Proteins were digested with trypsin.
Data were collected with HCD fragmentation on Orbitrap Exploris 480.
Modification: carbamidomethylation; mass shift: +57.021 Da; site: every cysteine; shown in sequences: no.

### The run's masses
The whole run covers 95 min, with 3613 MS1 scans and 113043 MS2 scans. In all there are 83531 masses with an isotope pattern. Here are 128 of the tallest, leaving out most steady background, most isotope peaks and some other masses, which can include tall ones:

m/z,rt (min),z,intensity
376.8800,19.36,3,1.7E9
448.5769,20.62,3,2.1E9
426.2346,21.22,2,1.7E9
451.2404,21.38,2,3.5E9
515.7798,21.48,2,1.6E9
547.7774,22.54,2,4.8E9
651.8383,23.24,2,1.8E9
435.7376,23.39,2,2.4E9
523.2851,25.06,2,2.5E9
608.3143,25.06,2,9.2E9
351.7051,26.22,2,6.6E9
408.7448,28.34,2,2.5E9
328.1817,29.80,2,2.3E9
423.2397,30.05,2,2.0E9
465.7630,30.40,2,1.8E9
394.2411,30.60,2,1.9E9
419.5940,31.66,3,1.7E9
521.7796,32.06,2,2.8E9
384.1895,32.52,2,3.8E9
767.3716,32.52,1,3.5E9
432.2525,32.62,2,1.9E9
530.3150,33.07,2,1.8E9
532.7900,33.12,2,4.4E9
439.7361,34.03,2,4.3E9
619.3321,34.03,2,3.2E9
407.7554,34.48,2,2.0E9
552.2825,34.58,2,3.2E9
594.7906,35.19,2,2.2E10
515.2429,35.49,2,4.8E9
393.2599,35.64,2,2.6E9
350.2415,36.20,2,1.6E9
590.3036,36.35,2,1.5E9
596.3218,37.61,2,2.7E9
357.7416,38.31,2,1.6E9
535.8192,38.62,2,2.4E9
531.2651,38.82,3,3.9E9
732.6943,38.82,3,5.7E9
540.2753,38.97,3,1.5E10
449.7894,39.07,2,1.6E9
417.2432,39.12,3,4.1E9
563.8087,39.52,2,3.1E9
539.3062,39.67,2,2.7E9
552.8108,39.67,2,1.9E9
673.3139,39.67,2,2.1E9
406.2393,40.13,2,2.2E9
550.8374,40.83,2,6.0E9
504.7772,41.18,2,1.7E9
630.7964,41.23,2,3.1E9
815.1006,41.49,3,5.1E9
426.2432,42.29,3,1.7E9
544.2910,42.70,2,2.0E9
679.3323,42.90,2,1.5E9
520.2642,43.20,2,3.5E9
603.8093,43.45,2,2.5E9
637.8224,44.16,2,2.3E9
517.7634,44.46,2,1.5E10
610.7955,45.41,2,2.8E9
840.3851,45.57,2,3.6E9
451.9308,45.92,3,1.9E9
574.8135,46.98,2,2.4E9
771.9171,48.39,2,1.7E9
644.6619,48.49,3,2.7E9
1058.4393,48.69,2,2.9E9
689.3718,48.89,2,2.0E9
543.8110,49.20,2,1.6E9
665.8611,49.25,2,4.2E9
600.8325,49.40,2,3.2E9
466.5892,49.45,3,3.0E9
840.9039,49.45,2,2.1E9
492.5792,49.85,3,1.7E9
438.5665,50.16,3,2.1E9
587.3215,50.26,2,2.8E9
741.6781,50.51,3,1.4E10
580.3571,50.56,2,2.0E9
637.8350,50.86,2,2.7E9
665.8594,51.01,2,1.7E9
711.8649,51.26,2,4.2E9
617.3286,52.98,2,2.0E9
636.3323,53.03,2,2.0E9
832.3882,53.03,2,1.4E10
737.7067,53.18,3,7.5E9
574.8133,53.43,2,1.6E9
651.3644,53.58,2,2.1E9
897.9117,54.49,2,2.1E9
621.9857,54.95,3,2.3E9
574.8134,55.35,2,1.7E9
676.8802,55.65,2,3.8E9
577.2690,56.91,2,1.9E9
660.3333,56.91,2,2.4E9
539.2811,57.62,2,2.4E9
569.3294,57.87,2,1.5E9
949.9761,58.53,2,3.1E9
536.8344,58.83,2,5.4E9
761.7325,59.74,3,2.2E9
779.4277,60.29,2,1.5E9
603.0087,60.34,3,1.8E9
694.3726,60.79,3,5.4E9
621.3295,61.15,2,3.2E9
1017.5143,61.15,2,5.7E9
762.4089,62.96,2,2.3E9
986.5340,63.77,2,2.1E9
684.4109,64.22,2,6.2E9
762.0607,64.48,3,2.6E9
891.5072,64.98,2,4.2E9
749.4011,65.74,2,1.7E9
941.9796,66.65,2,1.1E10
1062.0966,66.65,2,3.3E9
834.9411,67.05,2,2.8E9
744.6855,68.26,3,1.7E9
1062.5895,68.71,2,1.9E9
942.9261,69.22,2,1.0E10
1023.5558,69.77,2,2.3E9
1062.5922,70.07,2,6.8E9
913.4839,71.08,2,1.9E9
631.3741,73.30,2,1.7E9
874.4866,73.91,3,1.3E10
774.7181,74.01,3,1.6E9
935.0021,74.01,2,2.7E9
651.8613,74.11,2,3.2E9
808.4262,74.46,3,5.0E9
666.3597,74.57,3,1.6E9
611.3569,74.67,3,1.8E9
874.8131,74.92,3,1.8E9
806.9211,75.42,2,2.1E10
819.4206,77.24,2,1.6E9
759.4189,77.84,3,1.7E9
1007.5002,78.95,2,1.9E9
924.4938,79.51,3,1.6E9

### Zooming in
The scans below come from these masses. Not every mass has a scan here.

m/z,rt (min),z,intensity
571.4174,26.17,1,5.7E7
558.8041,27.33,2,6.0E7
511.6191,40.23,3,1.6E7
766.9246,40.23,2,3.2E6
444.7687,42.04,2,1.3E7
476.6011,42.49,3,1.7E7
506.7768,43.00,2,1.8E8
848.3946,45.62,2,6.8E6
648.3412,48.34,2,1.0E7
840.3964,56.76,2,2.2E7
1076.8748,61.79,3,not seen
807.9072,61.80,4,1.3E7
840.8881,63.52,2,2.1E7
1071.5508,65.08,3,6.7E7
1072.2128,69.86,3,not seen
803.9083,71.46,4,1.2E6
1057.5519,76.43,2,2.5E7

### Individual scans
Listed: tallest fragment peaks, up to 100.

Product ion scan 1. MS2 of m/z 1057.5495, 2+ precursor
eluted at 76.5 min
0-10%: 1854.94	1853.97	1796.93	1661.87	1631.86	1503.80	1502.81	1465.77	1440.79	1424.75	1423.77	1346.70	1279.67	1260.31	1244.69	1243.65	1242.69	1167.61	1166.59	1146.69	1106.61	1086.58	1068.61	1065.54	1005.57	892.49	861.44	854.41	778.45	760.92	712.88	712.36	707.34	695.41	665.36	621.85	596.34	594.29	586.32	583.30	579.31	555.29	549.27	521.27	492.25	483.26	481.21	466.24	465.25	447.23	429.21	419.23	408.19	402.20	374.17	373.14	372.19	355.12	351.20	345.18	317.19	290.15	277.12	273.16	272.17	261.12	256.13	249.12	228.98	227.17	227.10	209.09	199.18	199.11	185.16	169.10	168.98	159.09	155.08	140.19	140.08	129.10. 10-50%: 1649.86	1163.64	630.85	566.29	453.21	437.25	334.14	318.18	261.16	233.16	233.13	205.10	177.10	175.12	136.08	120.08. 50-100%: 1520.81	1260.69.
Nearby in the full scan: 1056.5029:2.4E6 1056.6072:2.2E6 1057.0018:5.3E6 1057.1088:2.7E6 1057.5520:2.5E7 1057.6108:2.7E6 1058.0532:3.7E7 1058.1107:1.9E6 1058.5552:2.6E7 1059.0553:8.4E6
Best match: FLGFEPYPGTLNLVIYDR, high, 99%
Fragment matches: y1 175.12; y2 290.15; y3 453.21; y4 566.29; y5 665.36; y6 778.45; y7 892.49; y8 1005.57; y9 1106.61; y10 1163.64; y11 1260.69; y11++ 630.85; y12 1423.77; y13 1520.81; y13++ 760.92; y14 1649.86; y15 1796.93; b2 261.16; b3 318.18; b4 465.25; b5 594.29; b7 854.41; b15 1661.87; y4-NH3 549.27; y11-H2O 1242.69; y11-NH3 1243.65; y11-H2O++ 621.85; y13-H2O 1502.81; y13-NH3 1503.80; y14-H2O 1631.86; a2 233.16; a4 437.25; int. PG 155.08; int. GF-CO 177.10; int. EP-CO 199.11; int. GF 205.10; int. EP-H2O 209.09; int. EP 227.10; int. PY-CO 233.13; int. FE-CO 249.12; int. PGT 256.13; int. PY 261.12; int. FE 277.12; int. GFE 334.14; int. FEP 374.17; int. LGFE 447.23; int. PGTLN 483.26; int. PGTLNL 596.34; imm(F) 120.08; imm(Y) 136.08

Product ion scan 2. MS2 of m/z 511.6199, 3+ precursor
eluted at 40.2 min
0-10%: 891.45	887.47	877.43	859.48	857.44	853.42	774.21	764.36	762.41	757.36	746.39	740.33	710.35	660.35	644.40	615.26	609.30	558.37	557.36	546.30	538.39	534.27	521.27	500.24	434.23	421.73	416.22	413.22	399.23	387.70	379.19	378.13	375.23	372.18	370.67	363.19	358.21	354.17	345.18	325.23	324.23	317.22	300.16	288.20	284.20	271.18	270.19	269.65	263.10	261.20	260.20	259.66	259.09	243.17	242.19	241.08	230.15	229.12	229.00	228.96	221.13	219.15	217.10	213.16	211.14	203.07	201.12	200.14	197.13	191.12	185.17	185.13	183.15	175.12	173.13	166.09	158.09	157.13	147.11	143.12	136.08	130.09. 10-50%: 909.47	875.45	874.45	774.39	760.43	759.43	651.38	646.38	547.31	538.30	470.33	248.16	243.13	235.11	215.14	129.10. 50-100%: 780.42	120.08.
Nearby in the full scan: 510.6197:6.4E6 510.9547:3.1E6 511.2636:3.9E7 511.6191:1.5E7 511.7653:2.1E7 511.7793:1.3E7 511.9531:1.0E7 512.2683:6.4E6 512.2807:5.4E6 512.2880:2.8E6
Best match: LREFNNIVLADTK, high, 99%
Fragment matches: y1 147.11; y2 248.16; y3 363.19; y4 434.23; y5 547.31; y6 646.38; b2 270.19; b3 399.23; b4 546.30; b5 660.35; b6 774.39; b6++ 387.70; b7 887.47; y1-H2O 129.10; y1-NH3 130.09; y2-H2O 230.15; y3-H2O 345.18; y4-H2O 416.22; b3-H2O++ 191.12; b6-NH3 757.36; b6-NH3++ 379.19; a6 746.39; a7 859.48; int. VLA 284.20; int. LAD 300.16; imm(F) 120.08

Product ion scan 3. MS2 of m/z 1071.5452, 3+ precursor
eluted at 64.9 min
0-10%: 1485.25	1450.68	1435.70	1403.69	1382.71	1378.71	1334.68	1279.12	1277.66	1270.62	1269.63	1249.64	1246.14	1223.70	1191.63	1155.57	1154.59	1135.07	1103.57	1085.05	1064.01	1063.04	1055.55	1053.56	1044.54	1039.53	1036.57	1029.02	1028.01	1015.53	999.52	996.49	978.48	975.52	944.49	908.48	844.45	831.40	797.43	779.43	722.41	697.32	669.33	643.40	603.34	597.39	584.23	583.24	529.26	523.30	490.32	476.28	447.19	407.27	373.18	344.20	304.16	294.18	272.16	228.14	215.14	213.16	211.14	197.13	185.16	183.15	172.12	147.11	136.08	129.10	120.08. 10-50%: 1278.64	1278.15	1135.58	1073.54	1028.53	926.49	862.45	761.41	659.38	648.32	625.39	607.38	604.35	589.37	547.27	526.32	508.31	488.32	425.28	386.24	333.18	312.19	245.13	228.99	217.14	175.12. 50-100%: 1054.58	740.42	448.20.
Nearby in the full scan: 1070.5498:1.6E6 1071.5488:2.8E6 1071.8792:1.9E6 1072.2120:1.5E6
Best match: MLVDSLGDITITNDGATLLDKM(ox)DLQHPAAK, low, 40%
Fragment matches: y1 147.11; y4 386.24; y5 523.30; y10 1154.59; y11 1269.63; y12 1382.71; y19++ 1028.01; y21++ 1135.07; y22++ 1191.63; y24++ 1277.66; b2 245.13; b3 344.20; b8 831.40; b9 944.49; y1-H2O 129.10; y3-NH3 272.16; y8-NH3 862.45; b21-H2O++ 1085.05; a2 217.14; y21++ M+1 1135.58; y24++ M+1 1278.15

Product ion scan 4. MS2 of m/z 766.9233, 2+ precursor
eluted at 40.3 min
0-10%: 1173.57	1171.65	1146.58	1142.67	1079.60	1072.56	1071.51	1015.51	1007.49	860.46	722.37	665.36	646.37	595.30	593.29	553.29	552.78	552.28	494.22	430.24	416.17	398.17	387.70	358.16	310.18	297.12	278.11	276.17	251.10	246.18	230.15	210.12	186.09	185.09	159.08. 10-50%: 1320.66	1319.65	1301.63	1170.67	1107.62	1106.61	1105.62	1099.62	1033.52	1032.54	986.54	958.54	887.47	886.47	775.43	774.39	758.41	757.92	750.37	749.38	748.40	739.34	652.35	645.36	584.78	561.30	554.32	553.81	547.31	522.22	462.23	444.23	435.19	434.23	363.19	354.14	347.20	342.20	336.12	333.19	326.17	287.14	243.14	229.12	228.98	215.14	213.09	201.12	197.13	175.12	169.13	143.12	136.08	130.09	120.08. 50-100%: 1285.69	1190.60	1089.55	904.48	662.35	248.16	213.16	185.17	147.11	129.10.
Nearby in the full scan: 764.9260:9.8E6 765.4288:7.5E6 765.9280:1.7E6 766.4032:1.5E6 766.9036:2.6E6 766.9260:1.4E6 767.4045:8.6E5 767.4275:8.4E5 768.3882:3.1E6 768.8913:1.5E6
Same neutral mass as scan 2, at another charge and at about the same time. Shared peaks include scan 2's b6++, b7, y1, y2, y3, y4, y5 and y6.
Best match: LREFNNIVLADTK, high, 98%
Fragment matches: y1 147.11; y2 248.16; y3 363.19; y4 434.23; y5 547.31; y6 646.37; b6 774.39; b6++ 387.70; b7 887.47; b7++ 444.23; b8 986.54; b9 1099.62; b10 1170.67; b11 1285.69; y1-H2O 129.10; y1-NH3 130.09; y2-H2O 230.15; a10 1142.67; p-H2O++ 757.92; p-NH3++ 758.41; imm(F) 120.08
Further peaks fit a co-eluting peptide: VLETGQEITVDATR [z=2] - y1 175.12; b2 213.16; y2 276.17; b3 342.20; y3 347.20; y4 462.23; y5 561.30; y6 662.35; y7 775.43; y8 904.48; y9 1032.54; y10 1089.55; y11 1190.60; y12 1319.65

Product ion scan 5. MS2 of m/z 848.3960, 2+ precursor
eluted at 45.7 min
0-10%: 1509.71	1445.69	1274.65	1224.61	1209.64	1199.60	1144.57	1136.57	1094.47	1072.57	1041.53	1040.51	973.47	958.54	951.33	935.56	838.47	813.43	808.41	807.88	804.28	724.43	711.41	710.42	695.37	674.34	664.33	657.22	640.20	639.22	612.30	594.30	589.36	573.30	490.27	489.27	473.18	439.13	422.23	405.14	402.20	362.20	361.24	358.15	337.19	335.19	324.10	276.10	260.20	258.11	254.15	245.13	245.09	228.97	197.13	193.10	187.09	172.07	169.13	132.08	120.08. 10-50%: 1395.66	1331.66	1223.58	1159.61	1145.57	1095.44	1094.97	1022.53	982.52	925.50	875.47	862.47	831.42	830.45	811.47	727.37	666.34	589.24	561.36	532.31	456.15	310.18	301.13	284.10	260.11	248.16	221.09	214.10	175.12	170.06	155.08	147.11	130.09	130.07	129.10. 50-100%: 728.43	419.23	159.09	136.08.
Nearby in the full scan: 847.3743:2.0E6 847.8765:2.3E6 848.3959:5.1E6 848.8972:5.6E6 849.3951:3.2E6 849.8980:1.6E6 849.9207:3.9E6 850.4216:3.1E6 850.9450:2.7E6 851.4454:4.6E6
Best match: WNGDSNFM(ox)PVIGNTK, high, 99%
Fragment matches: y1 147.11; y2 248.16; y3 362.20; y4 419.23; y5 532.31; y7 728.43; y8 875.47; y9 1022.53; y10 1136.57; y11++ 612.30; y13 1395.66; y14 1509.71; b2 301.13; b3 358.15; b4 473.18; y1-H2O 129.10; y1-NH3 130.09; y4-NH3 402.20; y7-H2O 710.42; y7-NH3 711.41; y8-CH4SO 811.47; y9-CH4SO 958.54; y11-CH4SO 1159.61; y13-CH4SO 1331.66; b2-NH3 284.10; b4-NH3 456.15; b6-NH3 657.22; b8-NH3 951.33; imm(F) 120.08; imm(W) 159.09

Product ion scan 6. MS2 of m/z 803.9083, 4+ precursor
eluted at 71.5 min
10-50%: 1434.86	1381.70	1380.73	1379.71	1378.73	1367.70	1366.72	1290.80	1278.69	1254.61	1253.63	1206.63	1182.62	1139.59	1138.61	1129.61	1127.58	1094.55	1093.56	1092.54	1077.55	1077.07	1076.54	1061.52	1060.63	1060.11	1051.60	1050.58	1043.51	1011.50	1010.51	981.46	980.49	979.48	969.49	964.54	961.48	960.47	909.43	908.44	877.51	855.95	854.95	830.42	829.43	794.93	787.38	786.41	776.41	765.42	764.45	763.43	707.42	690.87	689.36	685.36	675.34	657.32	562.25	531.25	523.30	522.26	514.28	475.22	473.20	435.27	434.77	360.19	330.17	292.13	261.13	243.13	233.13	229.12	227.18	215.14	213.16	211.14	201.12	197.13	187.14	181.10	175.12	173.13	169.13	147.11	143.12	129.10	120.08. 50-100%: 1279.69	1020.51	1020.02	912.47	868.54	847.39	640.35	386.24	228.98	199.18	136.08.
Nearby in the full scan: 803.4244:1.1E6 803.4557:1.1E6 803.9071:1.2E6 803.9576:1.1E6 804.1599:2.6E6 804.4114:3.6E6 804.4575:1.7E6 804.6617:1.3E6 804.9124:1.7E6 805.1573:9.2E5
Best match: M(ox)LVDSLGDITITNDGATLLDKMDLQHPAAK, high, 99%
Fragment matches: y1 147.11; y4 386.24; y5 523.30; y7 764.45; y9 1010.51; y10 1138.61; y11 1253.63; y12 1366.72; y16++ 854.95; y17++ 912.47; y18++ 969.49; y19++ 1020.02; y20++ 1076.54; b2 261.13; b3 360.19; b4 475.22; b5 562.25; b6 675.34; b8 847.39; b9 960.47; b10 1061.52; y1-H2O 129.10; y2-NH3 201.12; y19-NH3++ 1011.50; b2-CH4SO 197.13; b6-H2O 657.32; b10-H2O 1043.51; b21-NH3++ 1093.56; a2 233.13; int. DIT 330.17; y19++ M+1 1020.51

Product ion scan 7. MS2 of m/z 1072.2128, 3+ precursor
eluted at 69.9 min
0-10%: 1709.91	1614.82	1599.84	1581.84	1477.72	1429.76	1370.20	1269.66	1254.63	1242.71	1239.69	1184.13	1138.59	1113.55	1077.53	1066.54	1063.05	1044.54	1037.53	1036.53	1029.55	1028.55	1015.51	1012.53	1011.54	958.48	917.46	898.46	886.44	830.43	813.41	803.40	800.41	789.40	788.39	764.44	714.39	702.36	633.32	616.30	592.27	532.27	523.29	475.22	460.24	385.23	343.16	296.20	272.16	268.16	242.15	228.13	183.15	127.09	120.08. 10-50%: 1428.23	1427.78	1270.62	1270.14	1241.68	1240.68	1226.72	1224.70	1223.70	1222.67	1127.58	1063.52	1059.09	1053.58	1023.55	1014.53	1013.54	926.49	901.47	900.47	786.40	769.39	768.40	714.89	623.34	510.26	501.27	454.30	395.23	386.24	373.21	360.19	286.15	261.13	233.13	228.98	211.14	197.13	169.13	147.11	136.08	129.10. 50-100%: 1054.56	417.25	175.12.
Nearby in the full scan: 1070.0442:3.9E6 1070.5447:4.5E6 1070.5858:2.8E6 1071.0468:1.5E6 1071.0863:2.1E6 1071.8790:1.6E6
Best match: M(ox)LVDSLGDITITNDGATLLDKMDLQHPAAK selected as M+2, low, 45%; else M(ox)LVDSLGDITITN(deam)DGATLLDKMDLQHPAAK selected as M+1, low, 40%
The extra dalton could be deamidation or an isotope peak.
Fragment matches for the leading candidate: y1 147.11; y4 386.24; y5 523.29; y7 764.44; y10 1138.59; y24++ 1269.66; b2 261.13; b3 360.19; b4 475.22; y1-H2O 129.10; y3-NH3 272.16; b2-CH4SO 197.13; b3-CH4SO 296.20; a2 233.13

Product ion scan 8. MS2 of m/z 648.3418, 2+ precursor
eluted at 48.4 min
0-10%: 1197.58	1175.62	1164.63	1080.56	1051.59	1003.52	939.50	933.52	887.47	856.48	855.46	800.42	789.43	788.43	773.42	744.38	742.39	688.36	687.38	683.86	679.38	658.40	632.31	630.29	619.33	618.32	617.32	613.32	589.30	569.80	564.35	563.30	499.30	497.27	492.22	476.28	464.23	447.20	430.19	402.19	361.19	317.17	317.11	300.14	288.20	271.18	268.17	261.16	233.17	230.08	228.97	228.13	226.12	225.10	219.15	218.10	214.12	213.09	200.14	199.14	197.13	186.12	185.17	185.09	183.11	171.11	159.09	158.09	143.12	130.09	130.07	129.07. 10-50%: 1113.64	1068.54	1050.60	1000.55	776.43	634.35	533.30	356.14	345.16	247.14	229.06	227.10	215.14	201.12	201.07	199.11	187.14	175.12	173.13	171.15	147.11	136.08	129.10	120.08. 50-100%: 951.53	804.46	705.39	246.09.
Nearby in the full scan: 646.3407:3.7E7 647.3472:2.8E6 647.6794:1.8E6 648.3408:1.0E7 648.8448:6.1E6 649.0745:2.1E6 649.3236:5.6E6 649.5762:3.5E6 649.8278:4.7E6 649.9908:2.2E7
Best match: MNVFVATGSTLR, high, 99%
Fragment matches: y1 175.12; y2 288.20; y4 476.28; y5 533.30; y6 634.35; y7 705.39; y8 804.46; y9 951.53; y10 1050.60; b2 246.09; b3 345.16; b4 492.22; y1-NH3 158.09; y2-NH3 271.18; y7-H2O 687.38; y7-NH3 688.36; y9-H2O 933.52; b2-NH3 229.06; a2 218.10; a3 317.17; a4 464.23; int. VA-CO 143.12; int. VA 171.11; int. NV-CO 186.12; int. TL-CO 187.14; int. TL-H2O 197.13; int. NV 214.12; int. TL 215.14; int. VF-CO 219.15; int. VF 247.14; int. NVF 361.19; imm(F) 120.08

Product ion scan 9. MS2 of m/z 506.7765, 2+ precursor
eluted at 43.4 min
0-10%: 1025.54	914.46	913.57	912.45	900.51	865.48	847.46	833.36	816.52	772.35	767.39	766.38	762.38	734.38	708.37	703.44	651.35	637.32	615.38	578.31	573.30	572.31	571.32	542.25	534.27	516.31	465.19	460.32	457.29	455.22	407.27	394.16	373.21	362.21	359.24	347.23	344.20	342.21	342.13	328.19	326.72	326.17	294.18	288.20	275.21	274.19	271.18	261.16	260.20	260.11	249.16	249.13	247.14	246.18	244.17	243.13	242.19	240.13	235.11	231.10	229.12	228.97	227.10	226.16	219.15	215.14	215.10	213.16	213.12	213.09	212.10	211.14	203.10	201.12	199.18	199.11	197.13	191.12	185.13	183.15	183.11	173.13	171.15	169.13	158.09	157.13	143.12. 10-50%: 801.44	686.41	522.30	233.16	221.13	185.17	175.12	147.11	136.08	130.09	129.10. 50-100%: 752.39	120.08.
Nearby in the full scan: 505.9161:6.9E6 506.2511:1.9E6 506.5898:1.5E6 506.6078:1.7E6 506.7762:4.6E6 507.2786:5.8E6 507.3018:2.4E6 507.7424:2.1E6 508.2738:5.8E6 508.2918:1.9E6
Best match: not identified

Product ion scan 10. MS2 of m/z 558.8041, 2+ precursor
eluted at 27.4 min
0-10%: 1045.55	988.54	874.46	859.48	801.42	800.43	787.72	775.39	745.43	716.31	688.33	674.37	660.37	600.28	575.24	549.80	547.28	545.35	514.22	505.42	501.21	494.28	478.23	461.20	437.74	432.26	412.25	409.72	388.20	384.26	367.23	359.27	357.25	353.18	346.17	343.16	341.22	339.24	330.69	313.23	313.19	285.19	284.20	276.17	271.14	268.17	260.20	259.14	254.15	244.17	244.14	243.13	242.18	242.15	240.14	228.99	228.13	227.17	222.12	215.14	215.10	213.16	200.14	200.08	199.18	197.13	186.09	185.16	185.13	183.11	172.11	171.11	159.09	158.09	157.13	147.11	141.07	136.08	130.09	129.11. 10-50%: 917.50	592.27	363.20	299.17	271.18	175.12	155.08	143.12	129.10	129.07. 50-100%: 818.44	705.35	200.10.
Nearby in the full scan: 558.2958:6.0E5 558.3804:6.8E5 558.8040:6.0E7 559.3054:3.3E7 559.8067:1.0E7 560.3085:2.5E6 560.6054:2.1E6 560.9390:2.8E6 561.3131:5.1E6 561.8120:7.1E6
Best match: not identified

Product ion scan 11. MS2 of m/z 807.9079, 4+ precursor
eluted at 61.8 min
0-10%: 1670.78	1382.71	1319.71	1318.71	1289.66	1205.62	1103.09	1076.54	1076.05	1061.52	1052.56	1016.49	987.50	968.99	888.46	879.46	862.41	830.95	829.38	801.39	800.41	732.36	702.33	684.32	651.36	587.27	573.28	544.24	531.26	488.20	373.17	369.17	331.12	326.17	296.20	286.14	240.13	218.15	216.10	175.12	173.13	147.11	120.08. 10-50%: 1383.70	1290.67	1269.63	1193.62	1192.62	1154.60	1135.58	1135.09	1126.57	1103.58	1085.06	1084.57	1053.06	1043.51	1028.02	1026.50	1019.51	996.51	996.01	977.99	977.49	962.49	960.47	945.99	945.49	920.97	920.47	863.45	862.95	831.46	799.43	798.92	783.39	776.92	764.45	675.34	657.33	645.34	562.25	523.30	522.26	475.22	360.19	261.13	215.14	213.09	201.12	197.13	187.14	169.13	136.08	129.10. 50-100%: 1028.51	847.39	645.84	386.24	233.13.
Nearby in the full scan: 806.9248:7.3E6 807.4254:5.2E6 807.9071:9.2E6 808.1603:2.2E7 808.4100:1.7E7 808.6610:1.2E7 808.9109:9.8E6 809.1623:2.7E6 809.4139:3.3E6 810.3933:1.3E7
Against scan 6, this peptide measures about 16.00 Da heavier. The peaks in common include scan 6's b6, b8, b9, b10, y1, y4, y5 and y7. Moved by the same mass, divided by the ion's charge: that scan's y9 to 1026.50, y10 to 1154.60, y11 to 1269.63, y12 to 1382.71, y16++ to 862.95.
Best match: M(ox)LVDSLGDITITNDGATLLDKM(ox)DLQHPAAK, high, 99%
Fragment matches: y1 147.11; y2 218.15; y4 386.24; y5 523.30; y6 651.36; y7 764.45; y8 879.46; y9 1026.50; y10 1154.60; y11 1269.63; y12 1382.71; y14++ 798.92; y16++ 862.95; y17++ 920.47; y18++ 977.49; y19++ 1028.02; b2 261.13; b3 360.19; b4 475.22; b5 562.25; b6 675.34; b7 732.36; b8 847.39; b9 960.47; b10 1061.52; y1-H2O 129.10; y2-NH3 201.12; y12-CH4SO 1318.71; y16-CH4SO++ 830.95; y17-CH4SO++ 888.46; y18-CH4SO++ 945.49; y19-CH4SO++ 996.01; y19-NH3++ 1019.51; y20-NH3++ 1076.05; y21-NH3++ 1126.57; b2-CH4SO 197.13; b3-CH4SO 296.20; b5-H2O 544.24; b6-H2O 657.33; b8-CH4SO 783.39; b8-H2O 829.38; b10-H2O 1043.51; a2 233.13; int. IT-CO 187.14; int. IT 215.14; int. TN 216.10; int. PAA 240.13; int. LGD 286.14; int. TND 331.12; int. DSLG 373.17; y14++ M+1 799.43; y16-CH4SO++ M+1 831.46; y16++ M+1 863.45; y17++ M+1 920.97; y18-CH4SO++ M+1 945.99; y18++ M+1 977.99; y19-CH4SO++ M+1 996.51; y19++ M+1 1028.51; y12-CH4SO M+1 1319.71; y12 M+1 1383.70

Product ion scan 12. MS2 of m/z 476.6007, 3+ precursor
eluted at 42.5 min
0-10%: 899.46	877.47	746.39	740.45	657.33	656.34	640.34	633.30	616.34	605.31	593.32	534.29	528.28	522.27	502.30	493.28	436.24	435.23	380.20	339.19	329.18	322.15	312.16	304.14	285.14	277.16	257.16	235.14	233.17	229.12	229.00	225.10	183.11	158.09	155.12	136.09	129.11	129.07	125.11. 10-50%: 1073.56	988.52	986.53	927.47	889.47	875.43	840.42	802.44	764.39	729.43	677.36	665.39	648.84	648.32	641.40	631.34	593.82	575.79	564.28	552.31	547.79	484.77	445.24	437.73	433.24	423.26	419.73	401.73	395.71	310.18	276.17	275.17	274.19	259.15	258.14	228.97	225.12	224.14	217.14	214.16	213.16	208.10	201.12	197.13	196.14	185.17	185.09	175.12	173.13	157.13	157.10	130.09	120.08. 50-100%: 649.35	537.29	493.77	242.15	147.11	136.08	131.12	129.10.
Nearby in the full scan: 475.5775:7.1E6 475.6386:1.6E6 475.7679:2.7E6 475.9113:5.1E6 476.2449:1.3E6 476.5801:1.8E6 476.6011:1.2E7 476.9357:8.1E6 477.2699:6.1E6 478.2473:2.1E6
Best match: IQLSPSHIELYK, high, 99%
Fragment matches: y1 147.11; y2 310.18; y3 423.26; y4 552.31; y5 665.39; y6 802.44; y6++ 401.73; y7 889.47; y7++ 445.24; y8 986.53; y8++ 493.77; y9 1073.56; y9++ 537.29; y10++ 593.82; b2 242.15; y1-H2O 129.10; y1-NH3 130.09; y4-H2O 534.29; y7-H2O++ 436.24; y8-H2O++ 484.77; y9-H2O++ 528.28; y11-H2O++ 648.84; y11-NH3++ 649.35; b2-H2O 224.14; b2-NH3 225.12; b7-NH3 746.39; b9-NH3 988.52; a2 214.16; int. SP-CO 157.10; int. LS-CO 173.13; int. LS-H2O 183.11; int. SP 185.09; int. LS 201.12; int. SH 225.10; int. LY 277.16; int. PSH-H2O 304.14; int. PSH 322.15; int. QLS 329.18; int. PSHI 435.23; int. HIEL 493.28; int. PSHIE 564.28; int. PSHIEL 677.36; imm(Y) 136.08

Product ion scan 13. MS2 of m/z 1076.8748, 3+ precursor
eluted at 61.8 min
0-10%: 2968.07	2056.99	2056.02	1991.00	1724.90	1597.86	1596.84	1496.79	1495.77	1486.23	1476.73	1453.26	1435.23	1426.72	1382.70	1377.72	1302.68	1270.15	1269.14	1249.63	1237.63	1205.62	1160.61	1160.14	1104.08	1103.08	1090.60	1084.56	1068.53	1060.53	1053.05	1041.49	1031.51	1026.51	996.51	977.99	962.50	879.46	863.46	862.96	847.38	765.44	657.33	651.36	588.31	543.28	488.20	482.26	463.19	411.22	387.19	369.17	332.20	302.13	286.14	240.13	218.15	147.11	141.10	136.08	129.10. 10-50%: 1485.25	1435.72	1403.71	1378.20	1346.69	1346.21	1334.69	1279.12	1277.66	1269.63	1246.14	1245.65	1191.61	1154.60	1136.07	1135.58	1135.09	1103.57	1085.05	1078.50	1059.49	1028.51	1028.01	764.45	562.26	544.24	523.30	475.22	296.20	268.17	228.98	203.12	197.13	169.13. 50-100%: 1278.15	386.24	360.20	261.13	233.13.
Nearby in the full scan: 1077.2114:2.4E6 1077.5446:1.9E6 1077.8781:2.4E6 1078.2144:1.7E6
Same neutral mass as scan 11, in a different charge state and at about the same time. Shared peaks include that scan's y7, y8, y9, y10, y11, y12, y16++ and y19++.
Best match: M(ox)LVDSLGDITITNDGATLLDKM(ox)DLQHPAAK, high, 99%
Fragment matches: y1 147.11; y2 218.15; y4 386.24; y5 523.30; y6 651.36; y7 764.45; y8 879.46; y9 1026.51; y10 1154.60; y11 1269.63; y12 1382.70; y13 1495.77; y14 1596.84; y16 1724.90; y16++ 862.96; y19++ 1028.01; y20++ 1084.56; y21++ 1135.09; y22++ 1191.61; y24++ 1277.66; y26++ 1377.72; y27++ 1435.23; b2 261.13; b3 360.20; b4 475.22; b5 562.26; b8 847.38; y1-H2O 129.10; y10-CH4SO 1090.60; y11-CH4SO 1205.62; y21-CH4SO++ 1103.08; y24-CH4SO++ 1245.65; y24-NH3++ 1269.14; y27-NH3++ 1426.72; b2-CH4SO 197.13; b3-CH4SO 296.20; b4-CH4SO 411.22; b5-H2O 544.24; b6-H2O 657.33; b20-H2O 2056.99; a2 233.13; a3 332.20; int. PAA 240.13; int. LGD 286.14; int. VDS 302.13; int. GDIT 387.19; y16++ M+1 863.46; y19++ M+1 1028.51; y20++ M+1 1085.05; y21++ M+1 1135.58; y13 M+1 1496.79

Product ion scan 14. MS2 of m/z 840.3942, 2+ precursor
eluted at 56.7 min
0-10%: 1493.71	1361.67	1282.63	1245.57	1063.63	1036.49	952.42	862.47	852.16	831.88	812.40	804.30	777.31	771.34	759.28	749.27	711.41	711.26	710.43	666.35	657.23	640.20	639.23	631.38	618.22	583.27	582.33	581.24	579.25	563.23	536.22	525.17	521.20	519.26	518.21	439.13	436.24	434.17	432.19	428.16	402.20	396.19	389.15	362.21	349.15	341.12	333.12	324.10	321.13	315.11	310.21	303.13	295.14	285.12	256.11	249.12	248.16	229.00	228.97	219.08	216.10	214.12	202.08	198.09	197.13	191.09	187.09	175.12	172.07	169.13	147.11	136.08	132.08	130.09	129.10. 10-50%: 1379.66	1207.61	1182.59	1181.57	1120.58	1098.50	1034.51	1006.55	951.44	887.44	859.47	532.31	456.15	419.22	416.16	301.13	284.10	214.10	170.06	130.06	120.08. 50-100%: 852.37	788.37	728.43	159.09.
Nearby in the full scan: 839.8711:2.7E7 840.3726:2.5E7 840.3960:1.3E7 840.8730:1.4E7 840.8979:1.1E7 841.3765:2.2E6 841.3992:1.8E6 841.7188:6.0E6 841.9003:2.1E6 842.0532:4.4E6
Relative to scan 5, this peptide measures about 16.00 Da lighter. Shared peaks include scan 5's b2, y1, y2, y3, y4, y5 and y7. Moved by the same mass: scan 5's y8 to 859.47, y9 to 1006.55, y10 to 1120.58, y13 to 1379.66, y14 to 1493.71.
Best match: WNGDSNFMPVIGNTK, high, 99%
Fragment matches: y1 147.11; y2 248.16; y3 362.21; y4 419.22; y5 532.31; y6 631.38; y7 728.43; y8 859.47; y9 1006.55; y10 1120.58; y11 1207.61; y13 1379.66; y14 1493.71; b2 301.13; y1-H2O 129.10; y1-NH3 130.09; y4-NH3 402.20; y7-NH3 711.41; b2-NH3 284.10; b3-NH3 341.12; b4-NH3 456.15; b6-NH3 657.23; b7-NH3 804.30; p-NH3++ 831.88; int. PV-CO 169.13; int. NG 172.07; int. PV 197.13; int. NT-H2O 198.09; int. SN 202.08; int. NT 216.10; int. PVI 310.21; int. SNF 349.15; imm(F) 120.08; imm(W) 159.09
Further peaks fit a co-eluting peptide: MSNTFFVPGDM(ox)NFR [z=2] - y1 175.12; b2 219.08; b3 333.12; b4 434.17; b5 581.24; y4 583.27; y7 852.37; y8 951.44; y9 1098.50; y10 1245.57

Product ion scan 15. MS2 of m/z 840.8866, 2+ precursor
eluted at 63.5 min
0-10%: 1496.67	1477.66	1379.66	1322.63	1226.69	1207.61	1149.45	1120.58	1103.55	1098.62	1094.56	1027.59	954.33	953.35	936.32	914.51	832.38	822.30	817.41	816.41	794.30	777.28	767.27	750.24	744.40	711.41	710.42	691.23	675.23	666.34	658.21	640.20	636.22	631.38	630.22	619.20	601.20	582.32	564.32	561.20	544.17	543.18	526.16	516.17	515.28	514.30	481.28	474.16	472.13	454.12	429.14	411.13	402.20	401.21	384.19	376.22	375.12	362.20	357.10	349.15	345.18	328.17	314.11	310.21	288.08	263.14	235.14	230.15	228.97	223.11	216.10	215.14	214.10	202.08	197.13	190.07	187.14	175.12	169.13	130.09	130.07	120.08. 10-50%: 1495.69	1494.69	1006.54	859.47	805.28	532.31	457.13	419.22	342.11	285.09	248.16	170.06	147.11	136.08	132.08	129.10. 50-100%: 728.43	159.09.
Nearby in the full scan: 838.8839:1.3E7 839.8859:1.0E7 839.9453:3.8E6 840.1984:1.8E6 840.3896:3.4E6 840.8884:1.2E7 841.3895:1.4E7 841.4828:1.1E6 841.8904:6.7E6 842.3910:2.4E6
Relative to scan 14, this peptide measures about 0.98 Da heavier. Recurring here: scan 14's y5, y6, y7, y8, y9, y10, y11 and y13. Moved by the same mass: scan 14's y14 to 1494.69.
Best match: WN(deam)GDSNFMPVIGNTK, high, 99%
Fragment matches: y1 147.11; y2 248.16; y3 362.20; y4 419.22; y5 532.31; y6 631.38; y7 728.43; y8 859.47; y9 1006.54; y10 1120.58; y11 1207.61; y12 1322.63; y13 1379.66; y14 1494.69; b4 474.16; b5 561.20; b6 675.23; b7 822.30; b8 953.35; y1-H2O 129.10; y1-NH3 130.09; y2-H2O 230.15; y3-NH3 345.18; y4-H2O 401.21; y4-NH3 402.20; y5-H2O 514.30; y5-NH3 515.28; y7-H2O 710.42; y7-NH3 711.41; y10-NH3 1103.55; y14-NH3 1477.66; b2-NH3 285.09; b3-NH3 342.11; b4-NH3 457.13; b5-H2O 543.18; b5-NH3 544.17; b6-NH3 658.21; b7-NH3 805.28; b8-NH3 936.32; p-NH3++ 832.38; int. PV-CO 169.13; int. PV 197.13; int. SN 202.08; int. NT 216.10; int. N(deam)GD 288.08; int. PVI 310.21; int. MPV 328.17; int. SNF 349.15; int. N(deam)GDS 375.12; int. PVIGN 481.28; int. PVIGNT 582.32; imm(F) 120.08; imm(W) 159.09; y14 M+1 1495.69

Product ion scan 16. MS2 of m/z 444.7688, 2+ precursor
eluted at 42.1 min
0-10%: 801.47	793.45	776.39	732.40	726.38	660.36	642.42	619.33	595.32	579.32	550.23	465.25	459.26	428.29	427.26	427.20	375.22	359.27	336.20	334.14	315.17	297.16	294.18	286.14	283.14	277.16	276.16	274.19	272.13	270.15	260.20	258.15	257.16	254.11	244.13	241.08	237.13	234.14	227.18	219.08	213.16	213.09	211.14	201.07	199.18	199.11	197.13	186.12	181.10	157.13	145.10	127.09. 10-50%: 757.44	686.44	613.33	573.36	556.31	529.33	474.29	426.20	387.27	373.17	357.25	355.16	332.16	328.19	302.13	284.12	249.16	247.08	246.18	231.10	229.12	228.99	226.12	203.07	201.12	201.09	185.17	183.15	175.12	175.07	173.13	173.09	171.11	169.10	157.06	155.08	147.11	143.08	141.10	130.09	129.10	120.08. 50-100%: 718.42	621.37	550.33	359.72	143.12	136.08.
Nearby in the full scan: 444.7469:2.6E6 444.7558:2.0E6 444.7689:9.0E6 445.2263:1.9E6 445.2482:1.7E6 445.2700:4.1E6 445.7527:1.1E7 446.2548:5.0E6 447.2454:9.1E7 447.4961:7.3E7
Best match: GLPAYLVR, fairly high, 95%
Fragment matches: y1 175.12; y2 274.19; y3 387.27; y4 550.33; y5 621.37; y6 718.42; y6++ 359.72; b2 171.11; y2-NH3 257.16; a2 143.12; int. PAY 332.16; imm(Y) 136.08

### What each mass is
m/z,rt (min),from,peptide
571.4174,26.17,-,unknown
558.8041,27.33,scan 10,unknown
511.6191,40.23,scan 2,LREFNNIVLADTK
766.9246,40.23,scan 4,LREFNNIVLADTK
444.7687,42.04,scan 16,GLPAYLVR
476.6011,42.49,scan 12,IQLSPSHIELYK
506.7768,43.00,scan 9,unknown
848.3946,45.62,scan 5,WNGDSNFM(ox)PVIGNTK
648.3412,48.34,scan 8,MNVFVATGSTLR
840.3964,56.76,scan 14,WNGDSNFMPVIGNTK
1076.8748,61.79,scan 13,M(ox)LVDSLGDITITNDGATLLDKM(ox)DLQHPAAK
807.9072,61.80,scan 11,M(ox)LVDSLGDITITNDGATLLDKM(ox)DLQHPAAK
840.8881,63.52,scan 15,WN(deam)GDSNFMPVIGNTK
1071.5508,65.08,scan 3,MLVDSLGDITITNDGATLLDKM(ox)DLQHPAAK (only a guess)
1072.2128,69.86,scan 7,M(ox)LVDSLGDITITNDGATLLDKMDLQHPAAK selected as M+2 (uncertain)
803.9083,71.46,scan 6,M(ox)LVDSLGDITITNDGATLLDKMDLQHPAAK
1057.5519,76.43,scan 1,FLGFEPYPGTLNLVIYDR